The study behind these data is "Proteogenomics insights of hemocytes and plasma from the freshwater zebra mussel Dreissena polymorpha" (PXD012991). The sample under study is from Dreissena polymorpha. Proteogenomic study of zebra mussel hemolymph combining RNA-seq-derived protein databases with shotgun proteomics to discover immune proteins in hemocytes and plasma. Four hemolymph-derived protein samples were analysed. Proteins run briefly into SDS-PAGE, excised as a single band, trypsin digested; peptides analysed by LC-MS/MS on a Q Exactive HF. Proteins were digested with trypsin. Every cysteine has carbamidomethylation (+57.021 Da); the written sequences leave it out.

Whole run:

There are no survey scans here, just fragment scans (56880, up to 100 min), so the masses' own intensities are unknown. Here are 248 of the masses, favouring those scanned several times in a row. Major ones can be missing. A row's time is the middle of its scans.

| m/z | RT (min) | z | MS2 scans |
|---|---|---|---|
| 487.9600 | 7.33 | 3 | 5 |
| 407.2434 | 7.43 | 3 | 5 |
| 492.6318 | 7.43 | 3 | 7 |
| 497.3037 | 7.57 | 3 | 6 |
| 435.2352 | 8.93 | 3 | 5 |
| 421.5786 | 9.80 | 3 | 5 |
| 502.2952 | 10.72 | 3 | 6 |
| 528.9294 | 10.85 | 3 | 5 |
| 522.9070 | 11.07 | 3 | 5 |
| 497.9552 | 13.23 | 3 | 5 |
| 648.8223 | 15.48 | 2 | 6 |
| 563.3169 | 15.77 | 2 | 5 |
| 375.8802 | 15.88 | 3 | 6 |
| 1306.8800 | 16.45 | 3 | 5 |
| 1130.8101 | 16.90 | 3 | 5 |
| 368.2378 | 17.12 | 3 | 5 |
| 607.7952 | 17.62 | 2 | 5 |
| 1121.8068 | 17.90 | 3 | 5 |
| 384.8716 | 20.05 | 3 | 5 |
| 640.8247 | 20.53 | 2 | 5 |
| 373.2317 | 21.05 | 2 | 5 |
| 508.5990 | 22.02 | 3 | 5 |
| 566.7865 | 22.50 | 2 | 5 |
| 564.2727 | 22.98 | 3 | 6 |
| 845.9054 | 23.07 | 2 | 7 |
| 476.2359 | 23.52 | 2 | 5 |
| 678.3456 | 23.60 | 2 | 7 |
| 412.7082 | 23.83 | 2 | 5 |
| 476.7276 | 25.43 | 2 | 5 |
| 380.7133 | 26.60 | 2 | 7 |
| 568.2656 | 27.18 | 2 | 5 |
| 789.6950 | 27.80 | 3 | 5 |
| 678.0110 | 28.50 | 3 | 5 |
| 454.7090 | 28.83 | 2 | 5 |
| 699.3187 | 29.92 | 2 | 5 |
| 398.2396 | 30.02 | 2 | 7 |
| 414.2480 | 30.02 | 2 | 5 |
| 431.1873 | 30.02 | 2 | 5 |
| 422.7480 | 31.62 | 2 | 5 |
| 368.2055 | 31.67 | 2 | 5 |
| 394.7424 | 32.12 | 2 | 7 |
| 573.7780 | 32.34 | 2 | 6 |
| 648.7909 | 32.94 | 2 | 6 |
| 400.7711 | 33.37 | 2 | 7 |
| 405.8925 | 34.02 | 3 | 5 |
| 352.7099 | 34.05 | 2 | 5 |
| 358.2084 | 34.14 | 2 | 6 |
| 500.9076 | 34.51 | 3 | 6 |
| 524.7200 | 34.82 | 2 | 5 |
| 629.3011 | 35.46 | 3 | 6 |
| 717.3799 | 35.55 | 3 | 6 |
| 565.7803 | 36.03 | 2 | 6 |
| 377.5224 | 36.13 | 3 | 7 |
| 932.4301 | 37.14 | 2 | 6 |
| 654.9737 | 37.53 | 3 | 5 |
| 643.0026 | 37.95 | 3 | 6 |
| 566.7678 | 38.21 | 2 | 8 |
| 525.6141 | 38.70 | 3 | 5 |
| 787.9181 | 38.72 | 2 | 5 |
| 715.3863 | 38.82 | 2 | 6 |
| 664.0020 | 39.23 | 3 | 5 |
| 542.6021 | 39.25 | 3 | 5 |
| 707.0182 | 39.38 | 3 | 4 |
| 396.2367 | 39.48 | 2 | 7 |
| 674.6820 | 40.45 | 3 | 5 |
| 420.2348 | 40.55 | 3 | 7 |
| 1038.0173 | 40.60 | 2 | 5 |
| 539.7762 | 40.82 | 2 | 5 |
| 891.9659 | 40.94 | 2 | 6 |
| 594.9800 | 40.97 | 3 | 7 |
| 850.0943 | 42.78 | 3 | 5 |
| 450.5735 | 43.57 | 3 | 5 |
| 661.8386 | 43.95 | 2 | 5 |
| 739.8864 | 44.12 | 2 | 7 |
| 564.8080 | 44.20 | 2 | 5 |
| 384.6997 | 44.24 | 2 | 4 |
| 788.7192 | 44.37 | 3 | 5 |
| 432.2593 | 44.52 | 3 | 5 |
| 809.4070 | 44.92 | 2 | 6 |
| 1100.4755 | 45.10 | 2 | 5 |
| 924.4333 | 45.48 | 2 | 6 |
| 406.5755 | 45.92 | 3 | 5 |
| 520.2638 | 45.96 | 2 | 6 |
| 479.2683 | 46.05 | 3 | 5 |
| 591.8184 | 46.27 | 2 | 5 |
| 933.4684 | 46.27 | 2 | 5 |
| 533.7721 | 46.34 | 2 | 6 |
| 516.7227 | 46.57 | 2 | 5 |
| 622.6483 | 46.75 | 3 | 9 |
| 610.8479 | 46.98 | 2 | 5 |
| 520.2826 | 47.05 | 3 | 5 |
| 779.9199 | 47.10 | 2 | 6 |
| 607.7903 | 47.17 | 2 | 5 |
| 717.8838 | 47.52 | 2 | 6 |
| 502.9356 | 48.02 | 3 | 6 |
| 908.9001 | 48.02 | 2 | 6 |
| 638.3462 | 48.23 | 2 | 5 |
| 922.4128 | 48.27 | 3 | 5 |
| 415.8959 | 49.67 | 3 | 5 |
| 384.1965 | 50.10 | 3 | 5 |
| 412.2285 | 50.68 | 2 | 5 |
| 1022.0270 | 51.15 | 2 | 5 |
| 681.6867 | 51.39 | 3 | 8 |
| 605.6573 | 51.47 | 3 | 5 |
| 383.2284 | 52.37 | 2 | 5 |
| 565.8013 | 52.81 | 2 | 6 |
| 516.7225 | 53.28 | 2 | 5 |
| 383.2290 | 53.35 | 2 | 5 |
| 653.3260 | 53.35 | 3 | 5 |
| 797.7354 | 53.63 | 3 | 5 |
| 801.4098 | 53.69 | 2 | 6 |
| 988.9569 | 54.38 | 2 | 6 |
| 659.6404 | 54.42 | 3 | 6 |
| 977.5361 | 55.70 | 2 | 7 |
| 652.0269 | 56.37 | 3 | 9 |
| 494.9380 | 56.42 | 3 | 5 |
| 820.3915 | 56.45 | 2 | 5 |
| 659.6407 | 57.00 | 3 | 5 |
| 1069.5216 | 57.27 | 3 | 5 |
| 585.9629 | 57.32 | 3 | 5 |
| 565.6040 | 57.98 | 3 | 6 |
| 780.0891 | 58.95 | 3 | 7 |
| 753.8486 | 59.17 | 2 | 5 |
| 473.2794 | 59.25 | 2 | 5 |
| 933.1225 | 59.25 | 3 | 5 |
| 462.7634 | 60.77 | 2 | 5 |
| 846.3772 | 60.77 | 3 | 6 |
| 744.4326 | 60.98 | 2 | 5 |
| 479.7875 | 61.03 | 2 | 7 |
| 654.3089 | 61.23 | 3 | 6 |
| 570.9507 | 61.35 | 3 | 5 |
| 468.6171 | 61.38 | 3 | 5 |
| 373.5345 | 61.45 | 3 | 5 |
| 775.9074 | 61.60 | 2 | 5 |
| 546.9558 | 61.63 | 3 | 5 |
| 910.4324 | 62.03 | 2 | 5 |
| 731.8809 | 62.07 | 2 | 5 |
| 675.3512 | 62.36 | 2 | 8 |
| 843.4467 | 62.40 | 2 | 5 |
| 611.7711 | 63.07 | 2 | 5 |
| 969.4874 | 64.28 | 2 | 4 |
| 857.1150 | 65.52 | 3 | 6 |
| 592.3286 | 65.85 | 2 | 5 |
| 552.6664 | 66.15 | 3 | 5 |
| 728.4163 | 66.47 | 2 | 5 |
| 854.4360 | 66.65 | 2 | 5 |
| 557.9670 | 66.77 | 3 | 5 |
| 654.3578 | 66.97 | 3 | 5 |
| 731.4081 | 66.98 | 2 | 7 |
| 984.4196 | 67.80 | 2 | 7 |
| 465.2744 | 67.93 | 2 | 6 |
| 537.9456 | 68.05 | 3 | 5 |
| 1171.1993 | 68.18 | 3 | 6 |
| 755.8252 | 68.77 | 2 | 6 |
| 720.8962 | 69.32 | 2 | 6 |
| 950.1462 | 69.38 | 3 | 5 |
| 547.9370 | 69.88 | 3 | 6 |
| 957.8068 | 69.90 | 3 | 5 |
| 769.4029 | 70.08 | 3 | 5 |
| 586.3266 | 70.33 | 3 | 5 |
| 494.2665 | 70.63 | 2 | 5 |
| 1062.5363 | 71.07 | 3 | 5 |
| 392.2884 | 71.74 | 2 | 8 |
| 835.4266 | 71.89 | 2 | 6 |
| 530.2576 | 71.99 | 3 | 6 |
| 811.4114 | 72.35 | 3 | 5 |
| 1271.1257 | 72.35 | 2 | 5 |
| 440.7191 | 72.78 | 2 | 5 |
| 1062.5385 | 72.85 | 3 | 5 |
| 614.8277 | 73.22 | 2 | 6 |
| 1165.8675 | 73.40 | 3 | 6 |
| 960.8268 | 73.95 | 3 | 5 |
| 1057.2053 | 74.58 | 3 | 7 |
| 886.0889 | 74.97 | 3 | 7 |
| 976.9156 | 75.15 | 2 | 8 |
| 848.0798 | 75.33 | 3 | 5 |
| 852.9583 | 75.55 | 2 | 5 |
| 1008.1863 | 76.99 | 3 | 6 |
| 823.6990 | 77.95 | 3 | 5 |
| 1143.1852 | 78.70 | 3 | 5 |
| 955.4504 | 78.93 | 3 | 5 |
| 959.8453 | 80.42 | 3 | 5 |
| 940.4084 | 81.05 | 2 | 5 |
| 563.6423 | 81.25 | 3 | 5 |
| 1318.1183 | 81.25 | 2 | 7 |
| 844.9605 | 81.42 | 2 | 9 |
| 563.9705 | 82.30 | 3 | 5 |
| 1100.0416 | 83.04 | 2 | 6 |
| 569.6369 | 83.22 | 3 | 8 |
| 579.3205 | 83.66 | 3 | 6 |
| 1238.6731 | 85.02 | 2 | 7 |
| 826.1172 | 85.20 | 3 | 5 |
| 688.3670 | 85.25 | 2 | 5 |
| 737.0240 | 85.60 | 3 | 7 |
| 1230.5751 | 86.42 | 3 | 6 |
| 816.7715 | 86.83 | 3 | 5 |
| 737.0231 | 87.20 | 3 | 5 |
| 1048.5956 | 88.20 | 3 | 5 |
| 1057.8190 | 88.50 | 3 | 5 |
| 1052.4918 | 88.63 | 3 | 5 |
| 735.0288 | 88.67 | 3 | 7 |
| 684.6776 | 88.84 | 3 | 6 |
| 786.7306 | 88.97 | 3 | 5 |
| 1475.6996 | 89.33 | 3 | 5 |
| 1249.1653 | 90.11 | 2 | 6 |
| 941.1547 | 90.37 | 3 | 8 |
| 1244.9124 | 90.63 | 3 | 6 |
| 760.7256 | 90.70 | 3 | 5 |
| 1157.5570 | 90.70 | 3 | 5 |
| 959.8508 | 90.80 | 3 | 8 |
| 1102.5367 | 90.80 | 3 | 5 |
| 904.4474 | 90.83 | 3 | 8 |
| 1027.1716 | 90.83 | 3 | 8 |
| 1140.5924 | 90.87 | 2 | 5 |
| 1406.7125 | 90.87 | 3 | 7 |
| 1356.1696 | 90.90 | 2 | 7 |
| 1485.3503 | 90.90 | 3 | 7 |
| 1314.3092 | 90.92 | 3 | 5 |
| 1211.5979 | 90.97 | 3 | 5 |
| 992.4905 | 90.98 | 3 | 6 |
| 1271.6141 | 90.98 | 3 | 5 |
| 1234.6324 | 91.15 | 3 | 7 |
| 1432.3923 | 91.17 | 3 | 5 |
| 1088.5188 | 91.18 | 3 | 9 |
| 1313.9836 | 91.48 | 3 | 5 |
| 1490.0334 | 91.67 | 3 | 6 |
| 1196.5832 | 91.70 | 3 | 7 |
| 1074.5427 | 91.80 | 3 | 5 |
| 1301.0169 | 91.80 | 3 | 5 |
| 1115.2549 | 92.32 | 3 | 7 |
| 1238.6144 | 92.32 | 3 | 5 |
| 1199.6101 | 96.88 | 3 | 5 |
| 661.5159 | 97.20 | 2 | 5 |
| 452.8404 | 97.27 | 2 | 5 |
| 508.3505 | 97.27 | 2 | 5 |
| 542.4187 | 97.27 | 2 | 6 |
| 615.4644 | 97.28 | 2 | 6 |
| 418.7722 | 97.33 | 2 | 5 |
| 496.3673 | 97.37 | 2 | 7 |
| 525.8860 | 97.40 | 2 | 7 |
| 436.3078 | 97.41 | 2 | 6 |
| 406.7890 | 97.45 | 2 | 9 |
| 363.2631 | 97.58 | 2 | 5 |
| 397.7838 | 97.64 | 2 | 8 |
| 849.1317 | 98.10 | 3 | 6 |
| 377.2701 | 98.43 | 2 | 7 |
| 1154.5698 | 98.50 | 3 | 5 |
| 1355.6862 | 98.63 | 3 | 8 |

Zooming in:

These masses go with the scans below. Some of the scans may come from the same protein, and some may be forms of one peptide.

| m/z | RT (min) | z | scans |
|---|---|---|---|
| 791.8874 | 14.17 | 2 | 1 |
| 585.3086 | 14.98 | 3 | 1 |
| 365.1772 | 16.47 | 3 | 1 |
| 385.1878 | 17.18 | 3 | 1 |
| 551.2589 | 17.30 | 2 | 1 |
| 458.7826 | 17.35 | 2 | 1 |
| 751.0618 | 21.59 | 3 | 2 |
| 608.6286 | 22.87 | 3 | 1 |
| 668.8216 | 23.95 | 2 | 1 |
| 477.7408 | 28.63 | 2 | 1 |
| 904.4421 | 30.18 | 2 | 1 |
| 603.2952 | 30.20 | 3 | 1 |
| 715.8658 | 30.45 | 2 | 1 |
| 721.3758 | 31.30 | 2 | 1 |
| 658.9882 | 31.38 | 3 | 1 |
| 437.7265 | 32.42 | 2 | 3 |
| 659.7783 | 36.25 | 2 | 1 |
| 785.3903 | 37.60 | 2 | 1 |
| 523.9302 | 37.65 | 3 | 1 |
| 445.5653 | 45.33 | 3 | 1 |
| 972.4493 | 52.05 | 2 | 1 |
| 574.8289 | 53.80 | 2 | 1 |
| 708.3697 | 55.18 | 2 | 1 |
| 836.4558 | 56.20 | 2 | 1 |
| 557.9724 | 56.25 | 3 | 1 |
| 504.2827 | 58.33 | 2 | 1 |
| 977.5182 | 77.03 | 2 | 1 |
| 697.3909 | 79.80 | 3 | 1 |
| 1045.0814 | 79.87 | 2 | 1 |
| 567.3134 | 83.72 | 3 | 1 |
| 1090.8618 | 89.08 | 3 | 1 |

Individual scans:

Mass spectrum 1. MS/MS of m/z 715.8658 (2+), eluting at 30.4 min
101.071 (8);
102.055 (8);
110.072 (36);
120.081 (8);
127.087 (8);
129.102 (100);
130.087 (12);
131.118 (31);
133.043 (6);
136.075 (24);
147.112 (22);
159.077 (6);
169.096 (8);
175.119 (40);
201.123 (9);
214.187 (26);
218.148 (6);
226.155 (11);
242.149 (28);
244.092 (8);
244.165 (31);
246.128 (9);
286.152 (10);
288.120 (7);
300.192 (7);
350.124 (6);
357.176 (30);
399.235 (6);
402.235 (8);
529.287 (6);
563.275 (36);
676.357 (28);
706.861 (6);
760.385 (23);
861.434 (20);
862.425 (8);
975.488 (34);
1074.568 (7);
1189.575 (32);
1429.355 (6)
Peptide: LQDVNGQLGGGSSAK
ID confidence: 99%
Protein: Uncharacterized protein (DPMN_150085, A0A9D4FER3)
Peaks accounted for: 101.071 [Imm-Q]; 129.102 [y1-H2O+]; 130.087 [y1-NH3+]; 147.112 [y1+]; 201.123 [y2-NH3+]; 218.148 [y2+]; 242.149 [b2+]; 357.176 [b3+]; 563.275 [y7+]; 676.357 [y8+]; 706.861 [precursor-H2O++]; 861.434 [y10+]; 975.488 [y11+]; 1074.568 [y12+]; 1189.575 [y13+]

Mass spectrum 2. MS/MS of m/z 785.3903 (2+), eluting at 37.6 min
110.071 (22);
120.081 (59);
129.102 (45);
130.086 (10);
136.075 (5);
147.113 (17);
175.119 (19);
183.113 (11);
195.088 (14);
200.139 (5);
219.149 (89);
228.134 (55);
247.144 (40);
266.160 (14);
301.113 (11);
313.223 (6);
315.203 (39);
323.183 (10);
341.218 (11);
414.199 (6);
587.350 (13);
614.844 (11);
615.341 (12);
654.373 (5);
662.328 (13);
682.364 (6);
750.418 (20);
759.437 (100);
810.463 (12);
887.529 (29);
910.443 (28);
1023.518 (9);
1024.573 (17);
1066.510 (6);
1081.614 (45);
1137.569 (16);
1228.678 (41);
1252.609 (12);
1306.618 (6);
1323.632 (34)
Peptide: FVADNLCYGSKPAK
ID confidence: 99%
Protein: Uncharacterized protein (DPMN_131656, A0A9D4FRV3)
Peaks accounted for: 120.081 [Imm-F]; 129.102 [y1-H2O+]; 130.086 [y1-NH3+]; 136.075 [Imm-Y]; 147.113 [y1+]; 200.139 [y2-H2O+]; 219.149 [a2+]; 228.134 [int NL]; 247.144 [b2+]; 301.113 [int ADN]; 315.203 [y3+]; 414.199 [int ADNL]; 587.350 [y6+]; 662.328 [y12++]; 750.418 [y7+]; 910.443 [y8+]; 1023.518 [y9+]; 1137.569 [y10+]; 1252.609 [y11+]; 1306.618 [y12-NH3+]; 1323.632 [y12+]

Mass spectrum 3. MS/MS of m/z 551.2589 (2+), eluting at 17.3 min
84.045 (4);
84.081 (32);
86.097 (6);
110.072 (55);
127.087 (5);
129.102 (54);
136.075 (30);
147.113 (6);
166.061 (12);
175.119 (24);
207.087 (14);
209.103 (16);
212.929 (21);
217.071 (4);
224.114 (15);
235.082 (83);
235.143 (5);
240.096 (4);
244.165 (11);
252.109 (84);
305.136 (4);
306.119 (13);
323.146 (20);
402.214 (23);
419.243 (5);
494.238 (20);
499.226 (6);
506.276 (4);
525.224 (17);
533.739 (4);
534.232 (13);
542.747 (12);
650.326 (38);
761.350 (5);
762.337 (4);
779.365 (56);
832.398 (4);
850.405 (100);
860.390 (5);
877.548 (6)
Peptide: NHAEGSSPFR
ID confidence: 99%
Protein: Rho GTPase-activating protein 1 (DPMN_040948, A0A9D4CYK0)
Peaks accounted for: 84.045 [Imm-E-H2O]; 110.072 [Imm-H]; 175.119 [y1+]; 209.103 [int HA]; 224.114 [a2+]; 235.082 [b2-NH3+]; 252.109 [b2+]; 305.136 [b3-H2O+]; 306.119 [b3-NH3+]; 323.146 [b3+]; 402.214 [y3-NH3+]; 419.243 [y3+]; 494.238 [y9++]; 506.276 [y4+]; 542.747 [precursor-NH3++]; 650.326 [y6+]; 761.350 [y7-H2O+]; 762.337 [y7-NH3+]; 779.365 [y7+]; 832.398 [y8-H2O+]; 850.405 [y8+]

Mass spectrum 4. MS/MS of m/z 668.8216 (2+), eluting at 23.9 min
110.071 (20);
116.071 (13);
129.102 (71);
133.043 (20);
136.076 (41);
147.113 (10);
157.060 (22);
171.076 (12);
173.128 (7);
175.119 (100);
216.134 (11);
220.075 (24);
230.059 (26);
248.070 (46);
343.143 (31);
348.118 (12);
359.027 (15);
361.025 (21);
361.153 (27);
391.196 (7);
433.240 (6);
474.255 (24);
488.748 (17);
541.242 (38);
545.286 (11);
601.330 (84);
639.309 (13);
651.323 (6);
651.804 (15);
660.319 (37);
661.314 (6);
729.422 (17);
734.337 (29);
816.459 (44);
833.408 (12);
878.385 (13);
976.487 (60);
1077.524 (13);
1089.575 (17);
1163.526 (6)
Peptide: CSICSKPITDR
ID confidence: 99%
Protein: LIM zinc-binding domain-containing protein (DPMN_157902, A0A9D4ELF1)
Peaks accounted for: 133.043 [a1+]; 175.119 [y1+]; 216.134 [int SK]; 220.075 [a2+]; 230.059 [b2-H2O+]; 248.070 [b2+]; 343.143 [b3-H2O+]; 361.153 [b3+]; 391.196 [y3+]; 488.748 [y8++]; 545.286 [y9++]; 601.330 [y5+]; 729.422 [y6+]; 816.459 [y7+]; 976.487 [y8+]; 1089.575 [y9+]

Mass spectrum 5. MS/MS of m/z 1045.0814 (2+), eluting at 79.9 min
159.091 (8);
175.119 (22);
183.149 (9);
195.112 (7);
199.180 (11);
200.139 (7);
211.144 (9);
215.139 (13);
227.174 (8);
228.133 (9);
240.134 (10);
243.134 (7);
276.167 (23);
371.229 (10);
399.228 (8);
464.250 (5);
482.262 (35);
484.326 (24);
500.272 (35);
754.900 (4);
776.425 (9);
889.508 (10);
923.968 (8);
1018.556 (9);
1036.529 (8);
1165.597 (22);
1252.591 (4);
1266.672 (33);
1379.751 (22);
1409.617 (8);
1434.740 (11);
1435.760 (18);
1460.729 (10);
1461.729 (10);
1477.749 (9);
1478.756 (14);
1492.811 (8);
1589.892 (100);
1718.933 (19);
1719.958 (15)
Peptide: ELKEPILTFELYEPIVR
ID confidence: 99%
Protein: Rho GTPase-activating protein 1 (DPMN_040948, A0A9D4CYK0)
Peaks accounted for: 175.119 [y1+]; 183.149 [int PI-CO]; 199.180 [int IL-CO]; 211.144 [int PI]; 215.139 [a2+]; 227.174 [int IL]; 243.134 [b2+]; 371.229 [b3+]; 482.262 [b4-H2O+]; 484.326 [y4+]; 500.272 [b4+]; 776.425 [y6+]; 889.508 [y7+]; 1018.556 [y8+]; 1266.672 [y10+]; 1379.751 [y11+]; 1589.892 [y13+]; 1718.933 [y14+]

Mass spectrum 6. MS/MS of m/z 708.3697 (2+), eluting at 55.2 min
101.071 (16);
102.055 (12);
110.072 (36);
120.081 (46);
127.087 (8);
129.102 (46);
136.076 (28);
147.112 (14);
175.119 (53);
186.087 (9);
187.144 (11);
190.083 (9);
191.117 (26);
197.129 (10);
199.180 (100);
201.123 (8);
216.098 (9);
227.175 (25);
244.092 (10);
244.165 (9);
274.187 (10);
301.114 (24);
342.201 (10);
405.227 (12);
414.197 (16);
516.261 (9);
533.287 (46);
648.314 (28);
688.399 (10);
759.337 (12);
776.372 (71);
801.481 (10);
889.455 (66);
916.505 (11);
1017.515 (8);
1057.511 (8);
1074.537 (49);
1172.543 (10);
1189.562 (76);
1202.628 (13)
Peptide: LLDGQIQDQMVR
ID confidence: 99%
Protein: Tetraspanin (DPMN_165362, A0A9D4EVY7)
Peaks accounted for: 101.071 [Imm-Q]; 175.119 [y1+]; 186.087 [int GQ]; 199.180 [a2+]; 216.098 [int QD-CO]; 227.175 [b2+]; 244.092 [int QD]; 274.187 [y2+]; 301.114 [int DGQ]; 342.201 [b3+]; 405.227 [y3+]; 414.197 [int LDGQ]; 516.261 [y4-NH3+]; 533.287 [y4+]; 648.314 [y5+]; 776.372 [y6+]; 889.455 [y7+]; 1017.515 [y8+]; 1057.511 [y9-NH3+]; 1074.537 [y9+]; 1172.543 [y10-NH3+]; 1189.562 [y10+]

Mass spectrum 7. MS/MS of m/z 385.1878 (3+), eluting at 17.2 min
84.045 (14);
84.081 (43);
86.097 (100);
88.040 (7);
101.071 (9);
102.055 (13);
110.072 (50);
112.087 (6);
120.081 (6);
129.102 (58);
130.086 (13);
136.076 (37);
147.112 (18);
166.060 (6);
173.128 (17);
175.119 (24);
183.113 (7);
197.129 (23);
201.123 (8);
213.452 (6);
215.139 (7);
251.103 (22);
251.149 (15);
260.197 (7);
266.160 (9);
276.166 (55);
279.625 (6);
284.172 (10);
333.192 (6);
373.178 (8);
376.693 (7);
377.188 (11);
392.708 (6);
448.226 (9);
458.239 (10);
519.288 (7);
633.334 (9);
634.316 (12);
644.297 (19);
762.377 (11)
Peptide: LDYQDKDTR
ID confidence: 99%
Protein: alpha-mannosidase (DPMN_035724, A0A9D4M9P2)
Peaks accounted for: 84.045 [Imm-Q-NH3]; 84.081 [Imm-K-NH3]; 86.097 [Imm-L/I]; 88.040 [Imm-D]; 101.071 [Imm-Q]; 112.087 [Imm-R-NH3]; 136.076 [Imm-Y]; 175.119 [y1+]; 201.123 [a2+]; 276.166 [y2+]; 373.178 [y3-H2O+]; 519.288 [y4+]; 634.316 [y5+]; 762.377 [y6+]

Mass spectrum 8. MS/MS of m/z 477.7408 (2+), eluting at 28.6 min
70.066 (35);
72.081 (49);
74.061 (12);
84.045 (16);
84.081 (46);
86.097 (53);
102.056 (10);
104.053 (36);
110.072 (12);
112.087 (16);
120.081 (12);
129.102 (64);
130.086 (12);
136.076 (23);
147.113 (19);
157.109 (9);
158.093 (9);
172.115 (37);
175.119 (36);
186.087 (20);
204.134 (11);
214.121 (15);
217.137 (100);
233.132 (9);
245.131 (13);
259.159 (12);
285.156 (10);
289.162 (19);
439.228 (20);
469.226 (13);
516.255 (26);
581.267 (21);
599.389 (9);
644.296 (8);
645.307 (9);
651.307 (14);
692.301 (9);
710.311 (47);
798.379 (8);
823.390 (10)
Peptide: RFPDYTR
ID confidence: 90%
Protein: Uncharacterized protein (DPMN_063739, A0A9D4CB34)
Peaks accounted for: 70.066 [Imm-P]; 74.061 [Imm-T]; 112.087 [Imm-R-NH3]; 120.081 [Imm-F]; 136.076 [Imm-Y]; 157.109 [y1-H2O+]; 158.093 [y1-NH3+]; 175.119 [y1+]; 439.228 [y3+]; 469.226 [precursor-NH3++]; 516.255 [b4+]; 651.307 [y5+]; 798.379 [y6+]

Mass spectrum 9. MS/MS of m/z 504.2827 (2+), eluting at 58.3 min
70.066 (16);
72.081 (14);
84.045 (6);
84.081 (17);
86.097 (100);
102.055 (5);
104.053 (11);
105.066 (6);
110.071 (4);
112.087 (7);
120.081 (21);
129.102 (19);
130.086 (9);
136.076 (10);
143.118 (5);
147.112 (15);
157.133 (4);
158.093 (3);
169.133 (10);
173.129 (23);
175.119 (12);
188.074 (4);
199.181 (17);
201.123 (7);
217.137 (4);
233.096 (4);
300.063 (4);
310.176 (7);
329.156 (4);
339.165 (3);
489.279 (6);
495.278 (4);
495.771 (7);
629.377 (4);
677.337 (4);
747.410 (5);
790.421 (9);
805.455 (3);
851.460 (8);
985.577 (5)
Peptide: unidentified

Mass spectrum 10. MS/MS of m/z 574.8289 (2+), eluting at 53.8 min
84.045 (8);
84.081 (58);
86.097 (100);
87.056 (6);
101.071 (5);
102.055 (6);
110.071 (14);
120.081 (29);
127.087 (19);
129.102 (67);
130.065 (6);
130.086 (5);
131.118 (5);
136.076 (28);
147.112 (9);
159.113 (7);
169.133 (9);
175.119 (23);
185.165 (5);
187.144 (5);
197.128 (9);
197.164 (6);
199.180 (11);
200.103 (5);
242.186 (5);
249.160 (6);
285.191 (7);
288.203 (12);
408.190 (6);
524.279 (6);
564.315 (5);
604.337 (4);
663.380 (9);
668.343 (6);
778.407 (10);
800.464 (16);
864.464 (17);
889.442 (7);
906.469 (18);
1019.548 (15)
Peptide: KLQDVFEIR as its M+1 isotope
ID confidence: 99%
Protein: Uncharacterized protein (DPMN_150085, A0A9D4FER3)
Peaks accounted for: 84.045 [Imm-E-H2O]; 84.081 [Imm-K-NH3]; 86.097 [Imm-L/I]; 101.071 [Imm-Q]; 102.055 [Imm-E]; 120.081 [Imm-F]; 175.119 [y1+]; 242.186 [b2+]; 288.203 [y2+]; 564.315 [y4+]; 663.380 [y5+]; 778.407 [y6+]; 889.442 [y7-NH3+]; 906.469 [y7+]; 1019.548 [y8+]

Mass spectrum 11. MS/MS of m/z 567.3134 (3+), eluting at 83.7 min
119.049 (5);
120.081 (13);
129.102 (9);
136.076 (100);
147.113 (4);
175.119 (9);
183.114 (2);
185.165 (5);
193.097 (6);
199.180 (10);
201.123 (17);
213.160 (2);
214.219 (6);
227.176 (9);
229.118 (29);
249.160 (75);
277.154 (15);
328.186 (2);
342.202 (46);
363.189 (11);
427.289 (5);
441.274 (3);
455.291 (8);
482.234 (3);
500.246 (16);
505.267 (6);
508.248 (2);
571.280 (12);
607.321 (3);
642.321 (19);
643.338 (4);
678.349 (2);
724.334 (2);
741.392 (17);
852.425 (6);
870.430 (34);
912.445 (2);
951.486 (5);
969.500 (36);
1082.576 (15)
Peptide: YILDLLVEVAAHSEK
ID confidence: 99%
Protein: Rho GTPase-activating protein 1 (DPMN_040948, A0A9D4CYK0)
Peaks accounted for: 129.102 [y1-H2O+]; 136.076 [Imm-Y]; 147.113 [y1+]; 185.165 [int LV-CO]; 199.180 [int IL-CO]; 201.123 [int LD-CO]; 213.160 [int LV]; 227.176 [int IL]; 229.118 [int LD]; 249.160 [a2+]; 277.154 [b2+]; 328.186 [int VEV]; 342.202 [int ILD]; 363.189 [y3+]; 441.274 [int DLLV]; 482.234 [y4-H2O+]; 500.246 [y4+]; 505.267 [b4+]; 571.280 [y5+]; 642.321 [y6+]; 741.392 [y7+]; 852.425 [y8-H2O+]; 870.430 [y8+]; 951.486 [y9-H2O+]; 969.500 [y9+]; 1082.576 [y10+]

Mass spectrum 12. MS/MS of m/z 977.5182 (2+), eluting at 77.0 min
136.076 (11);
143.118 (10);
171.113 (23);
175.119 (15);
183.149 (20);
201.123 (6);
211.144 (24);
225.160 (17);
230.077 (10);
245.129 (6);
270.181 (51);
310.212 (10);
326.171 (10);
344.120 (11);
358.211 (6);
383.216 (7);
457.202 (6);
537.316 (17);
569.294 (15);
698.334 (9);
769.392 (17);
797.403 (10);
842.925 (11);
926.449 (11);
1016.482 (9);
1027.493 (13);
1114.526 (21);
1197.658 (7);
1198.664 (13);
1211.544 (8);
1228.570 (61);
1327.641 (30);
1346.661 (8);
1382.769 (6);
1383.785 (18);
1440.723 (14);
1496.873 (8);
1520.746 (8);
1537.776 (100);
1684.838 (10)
Peptide: GLVFPLVNSTEVEWAHR
ID confidence: 90%
Protein: Cytochrome c oxidase subunit 1 (COX1, A0A1P8NLX2)
Peaks accounted for: 143.118 [a2+]; 171.113 [b2+]; 175.119 [y1+]; 183.149 [int PL-CO]; 211.144 [int PL]; 245.129 [int FP]; 270.181 [b3+]; 310.212 [int PLV]; 358.211 [int FPL]; 383.216 [y3+]; 569.294 [y4+]; 698.334 [y5+]; 769.392 [y13++]; 797.403 [y6+]; 842.925 [y14++]; 926.449 [y7+]; 1027.493 [y8+]; 1114.526 [y9+]; 1211.544 [y10-NH3+]; 1228.570 [y10+]; 1327.641 [y11+]; 1440.723 [y12+]; 1520.746 [y13-NH3+]; 1537.776 [y13+]; 1684.838 [y14+]

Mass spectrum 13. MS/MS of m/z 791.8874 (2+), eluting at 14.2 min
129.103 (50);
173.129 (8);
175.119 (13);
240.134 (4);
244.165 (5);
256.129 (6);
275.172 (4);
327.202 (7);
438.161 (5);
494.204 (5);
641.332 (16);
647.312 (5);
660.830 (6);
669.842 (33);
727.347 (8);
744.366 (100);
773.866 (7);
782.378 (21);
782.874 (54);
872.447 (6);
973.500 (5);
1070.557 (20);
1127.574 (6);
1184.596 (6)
Peptide: QDGPGGPTKPGTQGER as its M+1 isotope
ID confidence: 99%
Protein: 40S ribosomal protein S26 (DPMN_188718, A0A9D4IAB1)
Peaks accounted for: 175.119 [y1+]; 256.129 [int GPT]; 327.202 [int PTK]; 438.161 [b5-NH3+]; 494.204 [b6-H2O+]; 641.332 [y13++]; 647.312 [y6+]; 660.830 [y14-H2O++]; 669.842 [y14++]; 727.347 [y15++]; 744.366 [y7+]; 782.378 [precursor-H2O++]; 782.874 [precursor-NH3++]; 872.447 [y8+]; 973.500 [y9+]; 1070.557 [y10+]; 1127.574 [y11+]; 1184.596 [y12+]

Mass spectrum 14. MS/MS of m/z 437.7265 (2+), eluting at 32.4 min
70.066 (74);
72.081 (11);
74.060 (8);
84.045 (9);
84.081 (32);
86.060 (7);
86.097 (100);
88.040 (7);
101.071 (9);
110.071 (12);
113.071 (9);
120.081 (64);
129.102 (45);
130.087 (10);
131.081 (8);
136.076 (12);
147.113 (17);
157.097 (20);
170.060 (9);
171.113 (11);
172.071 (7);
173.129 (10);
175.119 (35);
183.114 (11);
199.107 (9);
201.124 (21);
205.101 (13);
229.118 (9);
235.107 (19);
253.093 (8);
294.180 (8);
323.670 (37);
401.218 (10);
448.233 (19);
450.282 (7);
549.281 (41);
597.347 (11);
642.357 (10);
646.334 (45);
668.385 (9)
Peptide: TMQIPER
ID confidence: 85%
Protein: alpha-mannosidase (DPMN_035724, A0A9D4M9P2)
Peaks accounted for: 70.066 [Imm-P]; 74.060 [a1+]; 84.045 [Imm-E-H2O]; 86.097 [Imm-L/I]; 101.071 [Imm-Q]; 175.119 [y1+]; 205.101 [a2+]; 401.218 [y3+]; 642.357 [y5+]

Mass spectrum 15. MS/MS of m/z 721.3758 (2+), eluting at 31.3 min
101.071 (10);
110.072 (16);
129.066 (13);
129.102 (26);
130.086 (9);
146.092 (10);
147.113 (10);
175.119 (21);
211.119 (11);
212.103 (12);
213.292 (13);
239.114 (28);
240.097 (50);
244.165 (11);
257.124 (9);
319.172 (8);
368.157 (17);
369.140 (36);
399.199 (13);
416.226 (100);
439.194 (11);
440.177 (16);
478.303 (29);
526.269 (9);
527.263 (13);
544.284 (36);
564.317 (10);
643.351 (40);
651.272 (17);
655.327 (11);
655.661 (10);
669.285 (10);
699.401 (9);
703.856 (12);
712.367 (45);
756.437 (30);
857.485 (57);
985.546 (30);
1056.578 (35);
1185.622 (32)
Peptide: QQEAQTLVQPSGR
ID confidence: 99%
Protein: LIM zinc-binding domain-containing protein (DPMN_157902, A0A9D4ELF1)
Peaks accounted for: 101.071 [a1+]; 175.119 [y1+]; 239.114 [b2-H2O+]; 240.097 [b2-NH3+]; 257.124 [b2+]; 319.172 [y3+]; 368.157 [b3-H2O+]; 369.140 [b3-NH3+]; 399.199 [y4-NH3+]; 416.226 [y4+]; 439.194 [b4-H2O+]; 440.177 [b4-NH3+]; 526.269 [y5-H2O+]; 544.284 [y5+]; 643.351 [y6+]; 669.285 [b6-NH3+]; 712.367 [precursor-H2O++]; 756.437 [y7+]; 857.485 [y8+]; 985.546 [y9+]; 1056.578 [y10+]; 1185.622 [y11+]

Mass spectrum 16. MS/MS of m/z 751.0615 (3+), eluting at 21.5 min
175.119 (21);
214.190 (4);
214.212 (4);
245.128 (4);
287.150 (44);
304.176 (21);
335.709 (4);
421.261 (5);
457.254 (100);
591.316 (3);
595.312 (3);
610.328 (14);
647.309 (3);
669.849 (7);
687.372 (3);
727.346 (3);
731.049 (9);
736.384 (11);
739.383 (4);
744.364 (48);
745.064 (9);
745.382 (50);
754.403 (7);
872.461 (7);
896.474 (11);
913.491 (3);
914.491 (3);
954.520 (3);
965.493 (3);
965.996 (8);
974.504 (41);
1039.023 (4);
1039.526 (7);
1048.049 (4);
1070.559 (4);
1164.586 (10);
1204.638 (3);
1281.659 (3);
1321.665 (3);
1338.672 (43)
Peptide: FRPIRQDGPGGPTKPGTQGER
ID confidence: 99%
Protein: 40S ribosomal protein S26 (DPMN_188718, A0A9D4IAB1)
Peaks accounted for: 175.119 [y1+]; 245.128 [y4++]; 287.150 [b2-NH3+]; 304.176 [b2+]; 335.709 [b5++]; 457.254 [b7++]; 591.316 [b11++]; 610.328 [int PIRQD]; 647.309 [y6+]; 669.849 [y14++]; 727.346 [y15++]; 744.364 [y7+]; 745.064 [precursor-H2O+++]; 745.382 [precursor-NH3+++]; 754.403 [b14++]; 872.461 [y8+]; 896.474 [b7-NH3+]; 913.491 [b7+]; 914.491 [b7+ M+1]; 965.493 [b19-H2O++]; 965.996 [b19-NH3++]; 974.504 [b19++]; 1039.023 [b20++]; 1039.526 [b20++ M+1]; 1070.559 [y10+]; 1164.586 [b11-NH3+]; 1281.659 [y13+]; 1321.665 [y14-NH3+]; 1338.672 [y14+]

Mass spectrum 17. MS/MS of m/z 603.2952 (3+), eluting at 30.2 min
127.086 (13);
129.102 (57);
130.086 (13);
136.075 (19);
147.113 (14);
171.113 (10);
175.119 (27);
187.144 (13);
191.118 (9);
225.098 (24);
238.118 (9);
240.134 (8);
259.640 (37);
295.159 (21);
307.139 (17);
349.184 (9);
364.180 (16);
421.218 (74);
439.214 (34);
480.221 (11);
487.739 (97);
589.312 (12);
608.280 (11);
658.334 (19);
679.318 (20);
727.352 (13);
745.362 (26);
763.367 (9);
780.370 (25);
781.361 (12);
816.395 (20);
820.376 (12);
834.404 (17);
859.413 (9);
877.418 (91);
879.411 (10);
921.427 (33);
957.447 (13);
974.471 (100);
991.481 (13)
Peptide: HSPVPASSAPPTAQMSSR
ID confidence: 99%
Protein: LIM zinc-binding domain-containing protein (DPMN_157902, A0A9D4ELF1)
Peaks accounted for: 175.119 [y1+]; 225.098 [b2+]; 259.640 [b5++]; 295.159 [b6++]; 349.184 [y3+]; 421.218 [b4+]; 439.214 [y8++]; 480.221 [y4+]; 487.739 [y9++]; 589.312 [b6+]; 608.280 [y5+]; 658.334 [b7-H2O+]; 679.318 [y6+]; 745.362 [b8-H2O+]; 763.367 [b8+]; 780.370 [y7+]; 816.395 [b9-H2O+]; 834.404 [b9+]; 859.413 [y8-H2O+]; 877.418 [y8+]; 957.447 [y9-NH3+]; 974.471 [y9+]

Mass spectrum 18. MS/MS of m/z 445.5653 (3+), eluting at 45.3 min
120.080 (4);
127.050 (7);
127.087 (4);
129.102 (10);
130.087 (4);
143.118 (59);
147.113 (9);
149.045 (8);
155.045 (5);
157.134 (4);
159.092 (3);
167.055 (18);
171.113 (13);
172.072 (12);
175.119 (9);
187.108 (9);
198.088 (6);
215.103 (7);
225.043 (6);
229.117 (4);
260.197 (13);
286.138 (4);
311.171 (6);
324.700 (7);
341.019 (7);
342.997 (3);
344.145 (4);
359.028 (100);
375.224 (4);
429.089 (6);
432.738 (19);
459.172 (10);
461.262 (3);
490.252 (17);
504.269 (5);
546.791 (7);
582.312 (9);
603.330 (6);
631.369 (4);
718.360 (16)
Peptide: GNALDSEGIFRR
ID confidence: 99%
Protein: Rho GTPase-activating protein 1 (DPMN_040948, A0A9D4CYK0)
Peaks accounted for: 120.080 [Imm-F]; 155.045 [b2-NH3+]; 172.072 [b2+]; 175.119 [y1+]; 324.700 [y5++]; 432.738 [y7++]; 461.262 [y3-NH3+]; 490.252 [y8++]; 546.791 [y9++]; 582.312 [y10++]; 631.369 [y5-NH3+]

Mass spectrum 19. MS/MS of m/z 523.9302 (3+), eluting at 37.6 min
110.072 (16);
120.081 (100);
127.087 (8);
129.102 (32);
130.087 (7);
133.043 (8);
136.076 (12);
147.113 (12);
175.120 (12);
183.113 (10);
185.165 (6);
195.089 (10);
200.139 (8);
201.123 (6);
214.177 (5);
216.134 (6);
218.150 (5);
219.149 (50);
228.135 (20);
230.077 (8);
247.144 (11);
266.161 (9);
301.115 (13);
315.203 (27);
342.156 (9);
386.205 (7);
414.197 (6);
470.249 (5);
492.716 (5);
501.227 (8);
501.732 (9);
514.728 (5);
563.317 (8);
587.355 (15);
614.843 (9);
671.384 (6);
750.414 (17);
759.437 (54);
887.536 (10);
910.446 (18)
Same neutral mass as scan 2, in a different charge state and at about the same time. The peaks in common include scan 2's b2+, y1+, y3+, y6+, y7+ and y8+.
Peptide: FVADNLCYGSKPAK
ID confidence: 99%
Protein: Uncharacterized protein (DPMN_131656, A0A9D4FRV3)
Peaks accounted for: 120.081 [Imm-F]; 129.102 [y1-H2O+]; 130.087 [y1-NH3+]; 133.043 [Imm-C(cam)]; 136.076 [Imm-Y]; 147.113 [y1+]; 200.139 [y2-H2O+]; 201.123 [y2-NH3+]; 216.134 [int SK]; 218.150 [y2+]; 219.149 [a2+]; 230.077 [int DN]; 247.144 [b2+]; 301.115 [int ADN]; 315.203 [y3+]; 414.197 [int ADNL]; 587.355 [y6+]; 750.414 [y7+]; 910.446 [y8+]
Likely co-fragmented peptide: GAVIFGHKPVSITSR/3 at m/z 523.64, with 175.120 [y1+]; 228.135 [b3+]; 563.317 [y5+]; 759.437 [y7+]; 887.536 [y8+]

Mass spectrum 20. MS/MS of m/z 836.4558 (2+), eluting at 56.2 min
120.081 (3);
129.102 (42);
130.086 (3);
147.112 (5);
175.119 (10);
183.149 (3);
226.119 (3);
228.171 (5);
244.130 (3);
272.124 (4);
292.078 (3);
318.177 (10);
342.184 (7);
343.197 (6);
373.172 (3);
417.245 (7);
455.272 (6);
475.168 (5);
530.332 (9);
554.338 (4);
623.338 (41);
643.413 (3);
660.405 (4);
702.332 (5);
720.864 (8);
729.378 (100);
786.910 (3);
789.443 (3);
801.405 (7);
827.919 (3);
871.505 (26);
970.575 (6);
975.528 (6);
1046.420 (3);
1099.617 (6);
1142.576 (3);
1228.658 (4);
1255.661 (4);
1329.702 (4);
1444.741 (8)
Peptide: VKDTEEVPMILVGNK
ID confidence: 99%
Protein: small monomeric GTPase (DPMN_121582, A0A9D4GQZ5)
Peaks accounted for: 129.102 [y1-H2O+]; 130.086 [y1-NH3+]; 147.112 [y1+]; 228.171 [b2+]; 244.130 [y2-NH3+]; 318.177 [y3+]; 342.184 [int PMI]; 343.197 [b3+]; 417.245 [y4+]; 455.272 [int PMIL]; 475.168 [int DTEE]; 530.332 [y5+]; 554.338 [int PMILV]; 643.413 [y6+]; 702.332 [b6+]; 786.910 [y14++]; 801.405 [b7+]; 871.505 [y8+]; 970.575 [y9+]; 1099.617 [y10+]; 1142.576 [b10+]; 1228.658 [y11+]; 1255.661 [b11+]; 1329.702 [y12+]; 1444.741 [y13+]

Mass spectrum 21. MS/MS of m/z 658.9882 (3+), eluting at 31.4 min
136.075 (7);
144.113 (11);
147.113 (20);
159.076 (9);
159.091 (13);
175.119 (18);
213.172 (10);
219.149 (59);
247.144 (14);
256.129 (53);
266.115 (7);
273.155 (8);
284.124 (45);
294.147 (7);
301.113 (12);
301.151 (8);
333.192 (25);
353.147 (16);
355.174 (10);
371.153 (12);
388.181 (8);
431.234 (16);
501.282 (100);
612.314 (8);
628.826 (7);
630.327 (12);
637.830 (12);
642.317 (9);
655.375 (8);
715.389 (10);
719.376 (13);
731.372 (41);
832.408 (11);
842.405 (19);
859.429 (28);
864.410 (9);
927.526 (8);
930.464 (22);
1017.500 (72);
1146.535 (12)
Peptide: FVADNLCYGSKPAKEM[Oxidation]K as its M+1 isotope
ID confidence: 65%
Protein: Uncharacterized protein (DPMN_131656, A0A9D4FRV3), if the peptide is right
Peaks accounted for: 136.075 [Imm-Y]; 147.113 [y1+]; 219.149 [a2+]; 247.144 [b2+]; 294.147 [y2+]; 642.317 [b6-H2O+]; 655.375 [y6-CH4SO+]; 719.376 [y6+]; 832.408 [y15-CH4SO++]; 864.410 [y15++]; 927.526 [y9-CH4SO+]

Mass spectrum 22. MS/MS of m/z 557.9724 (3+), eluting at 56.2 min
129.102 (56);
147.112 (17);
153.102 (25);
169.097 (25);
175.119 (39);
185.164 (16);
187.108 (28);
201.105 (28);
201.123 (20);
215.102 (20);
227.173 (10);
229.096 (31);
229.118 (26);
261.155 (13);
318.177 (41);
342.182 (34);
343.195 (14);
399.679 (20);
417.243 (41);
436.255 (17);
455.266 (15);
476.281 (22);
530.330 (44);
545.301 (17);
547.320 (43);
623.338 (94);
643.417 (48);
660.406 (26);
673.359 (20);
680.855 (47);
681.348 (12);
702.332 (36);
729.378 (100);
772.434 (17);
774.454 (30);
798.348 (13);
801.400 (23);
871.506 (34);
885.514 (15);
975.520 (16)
Same neutral mass as scan 20, at another charge and at about the same time. Recurring here: scan 20's b6+, b7+, y1+, y3+, y4+, y5+, y6+ and y8+.
Peptide: VKDTEEVPMILVGNK
ID confidence: 99%
Protein: small monomeric GTPase (DPMN_121582, A0A9D4GQZ5)
Peaks accounted for: 129.102 [y1-H2O+]; 147.112 [y1+]; 261.155 [y2+]; 318.177 [y3+]; 342.182 [int PMI]; 343.195 [b3+]; 417.243 [y4+]; 436.255 [y8++]; 455.266 [int PMIL]; 530.330 [y5+]; 643.417 [y6+]; 702.332 [b6+]; 774.454 [y7+]; 801.400 [b7+]; 871.506 [y8+]
Likely co-fragmented peptide: VDPDNRWELASTLR/3 at m/z 557.95, with 175.119 [y1+]; 215.102 [b2+]; 476.281 [y4+]; 547.320 [y5+]; 660.406 [y6+]; 975.520 [y8+]

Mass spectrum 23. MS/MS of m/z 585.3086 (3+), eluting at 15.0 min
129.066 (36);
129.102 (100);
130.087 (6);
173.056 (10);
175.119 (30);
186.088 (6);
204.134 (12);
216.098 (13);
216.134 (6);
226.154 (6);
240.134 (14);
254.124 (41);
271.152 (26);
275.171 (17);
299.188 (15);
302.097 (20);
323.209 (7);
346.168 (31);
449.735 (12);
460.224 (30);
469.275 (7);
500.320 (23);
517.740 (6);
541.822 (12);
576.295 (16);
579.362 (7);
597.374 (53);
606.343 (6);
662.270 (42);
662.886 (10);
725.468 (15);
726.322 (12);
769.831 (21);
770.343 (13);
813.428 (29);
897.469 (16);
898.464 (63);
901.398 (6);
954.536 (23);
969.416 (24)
Peptide: GAGDEIEKGGDKPPKAGK
ID confidence: 99%
Protein: Uncharacterized protein (DPMN_131656, A0A9D4FRV3)
Peaks accounted for: 129.066 [b2+]; 129.102 [y1-H2O+]; 130.087 [y1-NH3+]; 186.088 [b3+]; 204.134 [y2+]; 275.171 [y3+]; 299.188 [y6++]; 302.097 [int GDE]; 323.209 [int KPP]; 500.320 [y5+]; 541.822 [y11++]; 597.374 [y6+]; 606.343 [y12++]; 662.886 [y13++]; 725.468 [y7+]; 813.428 [y16++]; 954.536 [y10+]

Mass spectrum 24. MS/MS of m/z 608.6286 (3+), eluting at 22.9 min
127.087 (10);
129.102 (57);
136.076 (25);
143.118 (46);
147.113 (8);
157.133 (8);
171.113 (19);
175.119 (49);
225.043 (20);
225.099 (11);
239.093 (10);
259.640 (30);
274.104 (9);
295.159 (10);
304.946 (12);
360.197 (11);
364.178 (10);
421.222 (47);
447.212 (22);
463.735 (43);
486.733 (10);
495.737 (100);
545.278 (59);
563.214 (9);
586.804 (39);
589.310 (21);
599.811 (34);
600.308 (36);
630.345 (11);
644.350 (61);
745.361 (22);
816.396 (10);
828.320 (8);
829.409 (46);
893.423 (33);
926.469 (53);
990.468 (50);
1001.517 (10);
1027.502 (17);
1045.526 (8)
Compared with scan 17, the neutral mass is about 16.00 Da heavier. The peaks in common include scan 17's b2+, b4+, b5++, b6+, b6++ and y1+. Moved by the same mass, divided by the ion's charge: scan 17's y8+ to 893.423, y8++ to 447.212, y9+ to 990.468, y9++ to 495.737.
Peptide: HSPVPASSAPPTAQM[Oxidation]SSR
ID confidence: 90%
Protein: LIM zinc-binding domain-containing protein (DPMN_157902, A0A9D4ELF1)
Peaks accounted for: 175.119 [y1+]; 225.099 [b2+]; 259.640 [b5++]; 295.159 [b6++]; 421.222 [b4+]; 447.212 [y8++]; 486.733 [y9-H2O++]; 495.737 [y9++]; 589.310 [b6+]; 745.361 [b8-H2O+]; 816.396 [b9-H2O+]; 893.423 [y8+]; 926.469 [y9-CH4SO+]; 990.468 [y9+]

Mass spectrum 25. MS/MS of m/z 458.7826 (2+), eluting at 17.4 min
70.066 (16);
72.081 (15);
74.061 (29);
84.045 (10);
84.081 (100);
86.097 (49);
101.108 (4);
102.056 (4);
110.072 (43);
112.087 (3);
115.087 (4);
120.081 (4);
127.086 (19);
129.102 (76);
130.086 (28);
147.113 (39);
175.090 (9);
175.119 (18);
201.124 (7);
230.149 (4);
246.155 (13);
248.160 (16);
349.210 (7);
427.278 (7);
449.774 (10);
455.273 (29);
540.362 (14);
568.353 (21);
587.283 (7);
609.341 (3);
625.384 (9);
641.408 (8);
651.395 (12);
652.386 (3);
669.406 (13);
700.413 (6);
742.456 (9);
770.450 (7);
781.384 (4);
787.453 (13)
Peptide: RINALTTK
ID confidence: 98%
Protein: LIM zinc-binding domain-containing protein (DPMN_157902, A0A9D4ELF1)
Peaks accounted for: 74.061 [Imm-T]; 84.081 [Imm-K-NH3]; 86.097 [Imm-L/I]; 101.108 [Imm-K]; 112.087 [Imm-R-NH3]; 129.102 [y1-H2O+]; 130.086 [y1-NH3+]; 147.113 [y1+]; 230.149 [y2-H2O+]; 248.160 [y2+]; 349.210 [y3+]; 427.278 [a4+]; 449.774 [precursor-H2O++]; 455.273 [b4+]; 540.362 [a5+]; 568.353 [b5+]; 641.408 [a6+]; 651.395 [b6-H2O+]; 669.406 [b6+]; 742.456 [a7+]; 770.450 [b7+]

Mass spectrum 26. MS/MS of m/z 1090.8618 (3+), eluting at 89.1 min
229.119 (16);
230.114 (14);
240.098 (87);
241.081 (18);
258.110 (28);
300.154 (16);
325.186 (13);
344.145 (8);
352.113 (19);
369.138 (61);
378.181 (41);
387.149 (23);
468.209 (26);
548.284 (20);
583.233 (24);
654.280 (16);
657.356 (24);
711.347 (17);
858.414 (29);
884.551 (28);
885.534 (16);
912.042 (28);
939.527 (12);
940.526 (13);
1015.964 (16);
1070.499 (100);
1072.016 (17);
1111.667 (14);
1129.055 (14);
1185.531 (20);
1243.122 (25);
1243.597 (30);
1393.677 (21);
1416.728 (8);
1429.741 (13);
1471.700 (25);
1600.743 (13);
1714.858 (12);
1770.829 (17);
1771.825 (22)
Peptide: EQEVDALTQLLMQGLEGTKDPDFYGICAK as its M+1 isotope
ID confidence: 70%
Not ruled out: EQEVDALTQLLMQ[Deamidated]GLEGTKDPDFYGICAK - 15%
A deamidated peptide is hard to tell from a heavier isotope of the unmodified one.
Protein: LIM zinc-binding domain-containing protein (DPMN_157902, A0A9D4ELF1)
Peaks accounted for (best match): 229.119 [int EV]; 230.114 [a2+]; 240.098 [b2-H2O+]; 241.081 [b2-NH3+]; 258.110 [b2+]; 300.154 [int DAL]; 344.145 [int EVD]; 369.138 [b3-H2O+]; 378.181 [y3+]; 387.149 [b3+]; 468.209 [b4-H2O+]; 548.284 [y5+]; 583.233 [b5-H2O+]; 654.280 [b6-H2O+]; 711.347 [y6+]; 858.414 [y7+]; 1070.499 [y9+]; 1072.016 [y19++]; 1185.531 [y10+]; 1243.122 [y22++]; 1471.700 [y13+]; 1600.743 [y14+]; 1770.829 [y16+]; 1771.825 [y16+ M+1]

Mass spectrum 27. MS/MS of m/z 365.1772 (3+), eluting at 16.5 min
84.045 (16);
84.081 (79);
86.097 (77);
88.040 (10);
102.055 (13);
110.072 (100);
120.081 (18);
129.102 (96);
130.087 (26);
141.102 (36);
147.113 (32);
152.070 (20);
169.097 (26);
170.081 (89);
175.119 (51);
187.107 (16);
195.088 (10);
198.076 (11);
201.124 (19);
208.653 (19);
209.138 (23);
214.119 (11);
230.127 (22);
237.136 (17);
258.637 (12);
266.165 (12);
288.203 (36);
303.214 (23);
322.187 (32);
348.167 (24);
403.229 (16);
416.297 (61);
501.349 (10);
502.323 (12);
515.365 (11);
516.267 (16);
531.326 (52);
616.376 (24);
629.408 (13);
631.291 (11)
Peptide: HVEPDGHFR
ID confidence: 99%
Protein: Neurobeachin (DPMN_159524, A0A9D4IQR6)
Peaks accounted for: 84.045 [Imm-E-H2O]; 88.040 [Imm-D]; 102.055 [Imm-E]; 110.072 [Imm-H]; 120.081 [Imm-F]; 175.119 [y1+]; 209.138 [a2+]; 230.127 [y3++]; 237.136 [b2+]; 258.637 [y4++]; 322.187 [y2+]; 348.167 [b3-H2O+]; 516.267 [y4+]; 631.291 [y5+]

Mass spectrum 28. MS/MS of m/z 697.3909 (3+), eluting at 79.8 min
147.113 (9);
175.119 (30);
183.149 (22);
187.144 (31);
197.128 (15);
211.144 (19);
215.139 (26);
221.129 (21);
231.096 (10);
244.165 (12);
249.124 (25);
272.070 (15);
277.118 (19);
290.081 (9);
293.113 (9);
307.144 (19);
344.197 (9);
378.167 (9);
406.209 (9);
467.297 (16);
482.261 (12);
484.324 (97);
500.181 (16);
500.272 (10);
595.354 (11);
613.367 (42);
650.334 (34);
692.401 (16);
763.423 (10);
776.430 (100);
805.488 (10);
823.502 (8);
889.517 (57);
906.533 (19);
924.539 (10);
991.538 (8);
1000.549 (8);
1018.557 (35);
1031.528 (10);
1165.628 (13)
Peptide: ELKEPILTFELYEPIVR as its M+1 isotope
ID confidence: 99%
Protein: Rho GTPase-activating protein 1 (DPMN_040948, A0A9D4CYK0)
Peaks accounted for: 175.119 [y1+]; 183.149 [int PI-CO]; 211.144 [int PI]; 215.139 [a2+]; 221.129 [int TF-CO]; 249.124 [int TF]; 277.118 [int FE]; 293.113 [int YE]; 378.167 [int TFE]; 467.297 [y4-NH3+]; 482.261 [b4-H2O+]; 484.324 [y4+]; 500.272 [b4+]; 595.354 [y5-H2O+]; 613.367 [y5+]; 692.401 [b6-H2O+]; 776.430 [y6+]; 805.488 [b7-H2O+]; 889.517 [y7+]; 906.533 [b8-H2O+]; 924.539 [b8+]; 1000.549 [y8-H2O+]; 1018.557 [y8+]; 1165.628 [y9+]

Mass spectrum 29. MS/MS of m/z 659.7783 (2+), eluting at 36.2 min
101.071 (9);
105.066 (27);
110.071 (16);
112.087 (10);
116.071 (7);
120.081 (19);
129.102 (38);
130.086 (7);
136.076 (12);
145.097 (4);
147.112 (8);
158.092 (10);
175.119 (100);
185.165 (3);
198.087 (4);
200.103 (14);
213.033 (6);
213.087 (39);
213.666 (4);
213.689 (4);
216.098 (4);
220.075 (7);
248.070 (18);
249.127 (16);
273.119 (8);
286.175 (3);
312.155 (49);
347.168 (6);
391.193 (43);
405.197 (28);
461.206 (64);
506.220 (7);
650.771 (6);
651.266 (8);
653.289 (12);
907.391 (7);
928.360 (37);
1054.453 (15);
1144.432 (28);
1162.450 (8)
Peptide: SCFDRFDTDR
ID confidence: 99%
Protein: Peflin (DPMN_024587, A0A9D4LMS8)
Peaks accounted for: 112.087 [Imm-R-NH3]; 120.081 [Imm-F]; 158.092 [y1-NH3+]; 175.119 [y1+]; 220.075 [a2+]; 248.070 [b2+]; 273.119 [y2-NH3+]; 391.193 [y3+]; 405.197 [y6++]; 506.220 [y4+]; 650.771 [precursor-H2O++]; 651.266 [precursor-NH3++]; 653.289 [y5+]; 907.391 [y7-NH3+]; 928.360 [b7+]; 1054.453 [y8-NH3+]; 1144.432 [b9+]

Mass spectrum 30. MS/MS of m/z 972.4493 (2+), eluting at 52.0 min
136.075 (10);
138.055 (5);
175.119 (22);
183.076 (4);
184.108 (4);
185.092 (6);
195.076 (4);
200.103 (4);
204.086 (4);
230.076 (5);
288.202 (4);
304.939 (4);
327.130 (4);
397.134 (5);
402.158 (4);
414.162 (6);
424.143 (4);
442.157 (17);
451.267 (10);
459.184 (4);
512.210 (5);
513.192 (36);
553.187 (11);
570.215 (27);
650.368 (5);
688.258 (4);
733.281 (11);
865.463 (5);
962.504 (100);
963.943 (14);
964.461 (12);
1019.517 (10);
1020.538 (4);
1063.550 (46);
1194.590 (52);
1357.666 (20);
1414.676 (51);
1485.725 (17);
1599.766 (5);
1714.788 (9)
Peptide: QTDNAGYMTPSQAQYLR
ID confidence: 99%
Protein: LIM zinc-binding domain-containing protein (DPMN_157902, A0A9D4ELF1)
Peaks accounted for: 136.075 [Imm-Y]; 175.119 [y1+]; 185.092 [int PS]; 200.103 [int QA]; 230.076 [int DN]; 288.202 [y2+]; 327.130 [b3-H2O+]; 442.157 [b4-NH3+]; 451.267 [y3+]; 459.184 [b4+]; 512.210 [b5-H2O+]; 513.192 [b5-NH3+]; 570.215 [b6-NH3+]; 650.368 [y5+]; 733.281 [b7-NH3+]; 865.463 [y7+]; 962.504 [y8+]; 963.943 [precursor-NH3++]; 1063.550 [y9+]; 1194.590 [y10+]; 1357.666 [y11+]; 1414.676 [y12+]; 1485.725 [y13+]; 1599.766 [y14+]; 1714.788 [y15+]

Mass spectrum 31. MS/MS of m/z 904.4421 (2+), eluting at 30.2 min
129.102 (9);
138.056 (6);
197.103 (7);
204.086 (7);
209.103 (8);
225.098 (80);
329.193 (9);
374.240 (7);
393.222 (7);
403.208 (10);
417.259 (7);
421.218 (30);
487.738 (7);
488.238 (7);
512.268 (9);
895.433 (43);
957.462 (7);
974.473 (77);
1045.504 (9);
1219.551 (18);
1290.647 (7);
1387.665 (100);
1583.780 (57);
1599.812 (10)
Same neutral mass as scan 17, at another charge and at about the same time. The peaks in common include scan 17's b2+, b4+, y9+ and y9++.
Peptide: HSPVPASSAPPTAQMSSR
ID confidence: 90%
Protein: LIM zinc-binding domain-containing protein (DPMN_157902, A0A9D4ELF1)
Peaks accounted for: 197.103 [a2+]; 225.098 [b2+]; 393.222 [a4+]; 403.208 [b4-H2O+]; 421.218 [b4+]; 487.738 [y9++]; 488.238 [y9++ M+1]; 895.433 [precursor-H2O++]; 974.473 [y9+]; 1045.504 [y10+]; 1387.665 [y14+]; 1583.780 [y16+]

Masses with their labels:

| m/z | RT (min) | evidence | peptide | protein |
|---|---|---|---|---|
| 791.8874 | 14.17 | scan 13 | QDGPGGPTKPGTQGER as its M+1 isotope | 40S ribosomal protein S26 (A0A9D4IAB1) |
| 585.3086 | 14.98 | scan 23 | GAGDEIEKGGDKPPKAGK | Uncharacterized protein (A0A9D4FRV3) |
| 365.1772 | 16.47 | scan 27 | HVEPDGHFR | Neurobeachin (A0A9D4IQR6) |
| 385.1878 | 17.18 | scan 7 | LDYQDKDTR | alpha-mannosidase (A0A9D4M9P2) |
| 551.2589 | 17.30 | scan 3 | NHAEGSSPFR | Rho GTPase-activating protein 1 (A0A9D4CYK0) |
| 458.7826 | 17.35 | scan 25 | RINALTTK | LIM zinc-binding domain-containing protein (A0A9D4ELF1) |
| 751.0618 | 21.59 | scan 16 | FRPIRQDGPGGPTKPGTQGER | 40S ribosomal protein S26 (A0A9D4IAB1) |
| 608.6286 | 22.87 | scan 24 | HSPVPASSAPPTAQM[Oxidation]SSR | LIM zinc-binding domain-containing protein (A0A9D4ELF1) |
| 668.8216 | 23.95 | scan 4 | CSICSKPITDR | LIM zinc-binding domain-containing protein (A0A9D4ELF1) |
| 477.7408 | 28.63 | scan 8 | RFPDYTR | Uncharacterized protein (A0A9D4CB34) |
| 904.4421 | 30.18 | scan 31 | HSPVPASSAPPTAQMSSR | LIM zinc-binding domain-containing protein (A0A9D4ELF1) |
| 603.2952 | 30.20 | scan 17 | HSPVPASSAPPTAQMSSR | LIM zinc-binding domain-containing protein (A0A9D4ELF1) |
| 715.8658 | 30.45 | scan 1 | LQDVNGQLGGGSSAK | Uncharacterized protein (A0A9D4FER3) |
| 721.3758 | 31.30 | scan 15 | QQEAQTLVQPSGR | LIM zinc-binding domain-containing protein (A0A9D4ELF1) |
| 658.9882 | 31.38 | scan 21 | FVADNLCYGSKPAKEM[Oxidation]K as its M+1 isotope (uncertain) | Uncharacterized protein (A0A9D4FRV3), if the peptide is right |
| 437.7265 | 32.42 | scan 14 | TMQIPER | alpha-mannosidase (A0A9D4M9P2) |
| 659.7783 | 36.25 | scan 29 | SCFDRFDTDR | Peflin (A0A9D4LMS8) |
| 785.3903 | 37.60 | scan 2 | FVADNLCYGSKPAK | Uncharacterized protein (A0A9D4FRV3) |
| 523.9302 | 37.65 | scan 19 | FVADNLCYGSKPAK | Uncharacterized protein (A0A9D4FRV3) |
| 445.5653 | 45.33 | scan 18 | GNALDSEGIFRR | Rho GTPase-activating protein 1 (A0A9D4CYK0) |
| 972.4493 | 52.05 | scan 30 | QTDNAGYMTPSQAQYLR | LIM zinc-binding domain-containing protein (A0A9D4ELF1) |
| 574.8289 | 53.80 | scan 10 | KLQDVFEIR as its M+1 isotope | Uncharacterized protein (A0A9D4FER3) |
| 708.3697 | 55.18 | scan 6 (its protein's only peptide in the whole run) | LLDGQIQDQMVR | Tetraspanin (A0A9D4EVY7) (rests on one peptide) |
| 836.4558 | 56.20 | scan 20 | VKDTEEVPMILVGNK | small monomeric GTPase (A0A9D4GQZ5) |
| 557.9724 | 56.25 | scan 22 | VKDTEEVPMILVGNK | small monomeric GTPase (A0A9D4GQZ5) |
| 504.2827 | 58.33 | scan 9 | not assigned | - |
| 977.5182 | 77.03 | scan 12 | GLVFPLVNSTEVEWAHR | COX1 |
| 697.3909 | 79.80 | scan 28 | ELKEPILTFELYEPIVR as its M+1 isotope | Rho GTPase-activating protein 1 (A0A9D4CYK0) |
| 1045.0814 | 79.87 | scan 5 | ELKEPILTFELYEPIVR | Rho GTPase-activating protein 1 (A0A9D4CYK0) |
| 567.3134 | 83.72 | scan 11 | YILDLLVEVAAHSEK | Rho GTPase-activating protein 1 (A0A9D4CYK0) |
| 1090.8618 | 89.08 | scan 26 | EQEVDALTQLLMQGLEGTKDPDFYGICAK as its M+1 isotope (uncertain) | LIM zinc-binding domain-containing protein (A0A9D4ELF1) |

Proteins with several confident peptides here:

- Scans 1 and 10: 2 peptides of Uncharacterized protein (DPMN_150085, A0A9D4FER3). These scans cover residues 465-473 and 741-755 of its 914 residues.
- Scans 2, 19 and 23: 2 peptides of Uncharacterized protein (DPMN_131656, A0A9D4FRV3). These scans cover residues 19-36 and 105-118 of its 321 residues. Scan 21 may belong here too.
- Scans 3, 5, 11, 18 and 28: 4 peptides of Rho GTPase-activating protein 1 (DPMN_040948, A0A9D4CYK0). These scans cover residues 73-82, 323-334, 375-391 and 422-436 of its 487 residues.
- Scans 4, 15, 17, 24, 25, 26, 30 and 31: 6 peptides of LIM zinc-binding domain-containing protein (DPMN_157902, A0A9D4ELF1). These scans cover residues 125-137, 281-315, 329-357, 415-425 and 540-547 of its 552 residues.
- Scans 7 and 14: 2 peptides of alpha-mannosidase (DPMN_035724, A0A9D4M9P2). These scans cover residues 514-522 and 852-858 of its 1342 residues.
- Scans 13 and 16: 2 peptides of 40S ribosomal protein S26 (DPMN_188718, A0A9D4IAB1). These scans cover residues 101-121 of its 126 residues.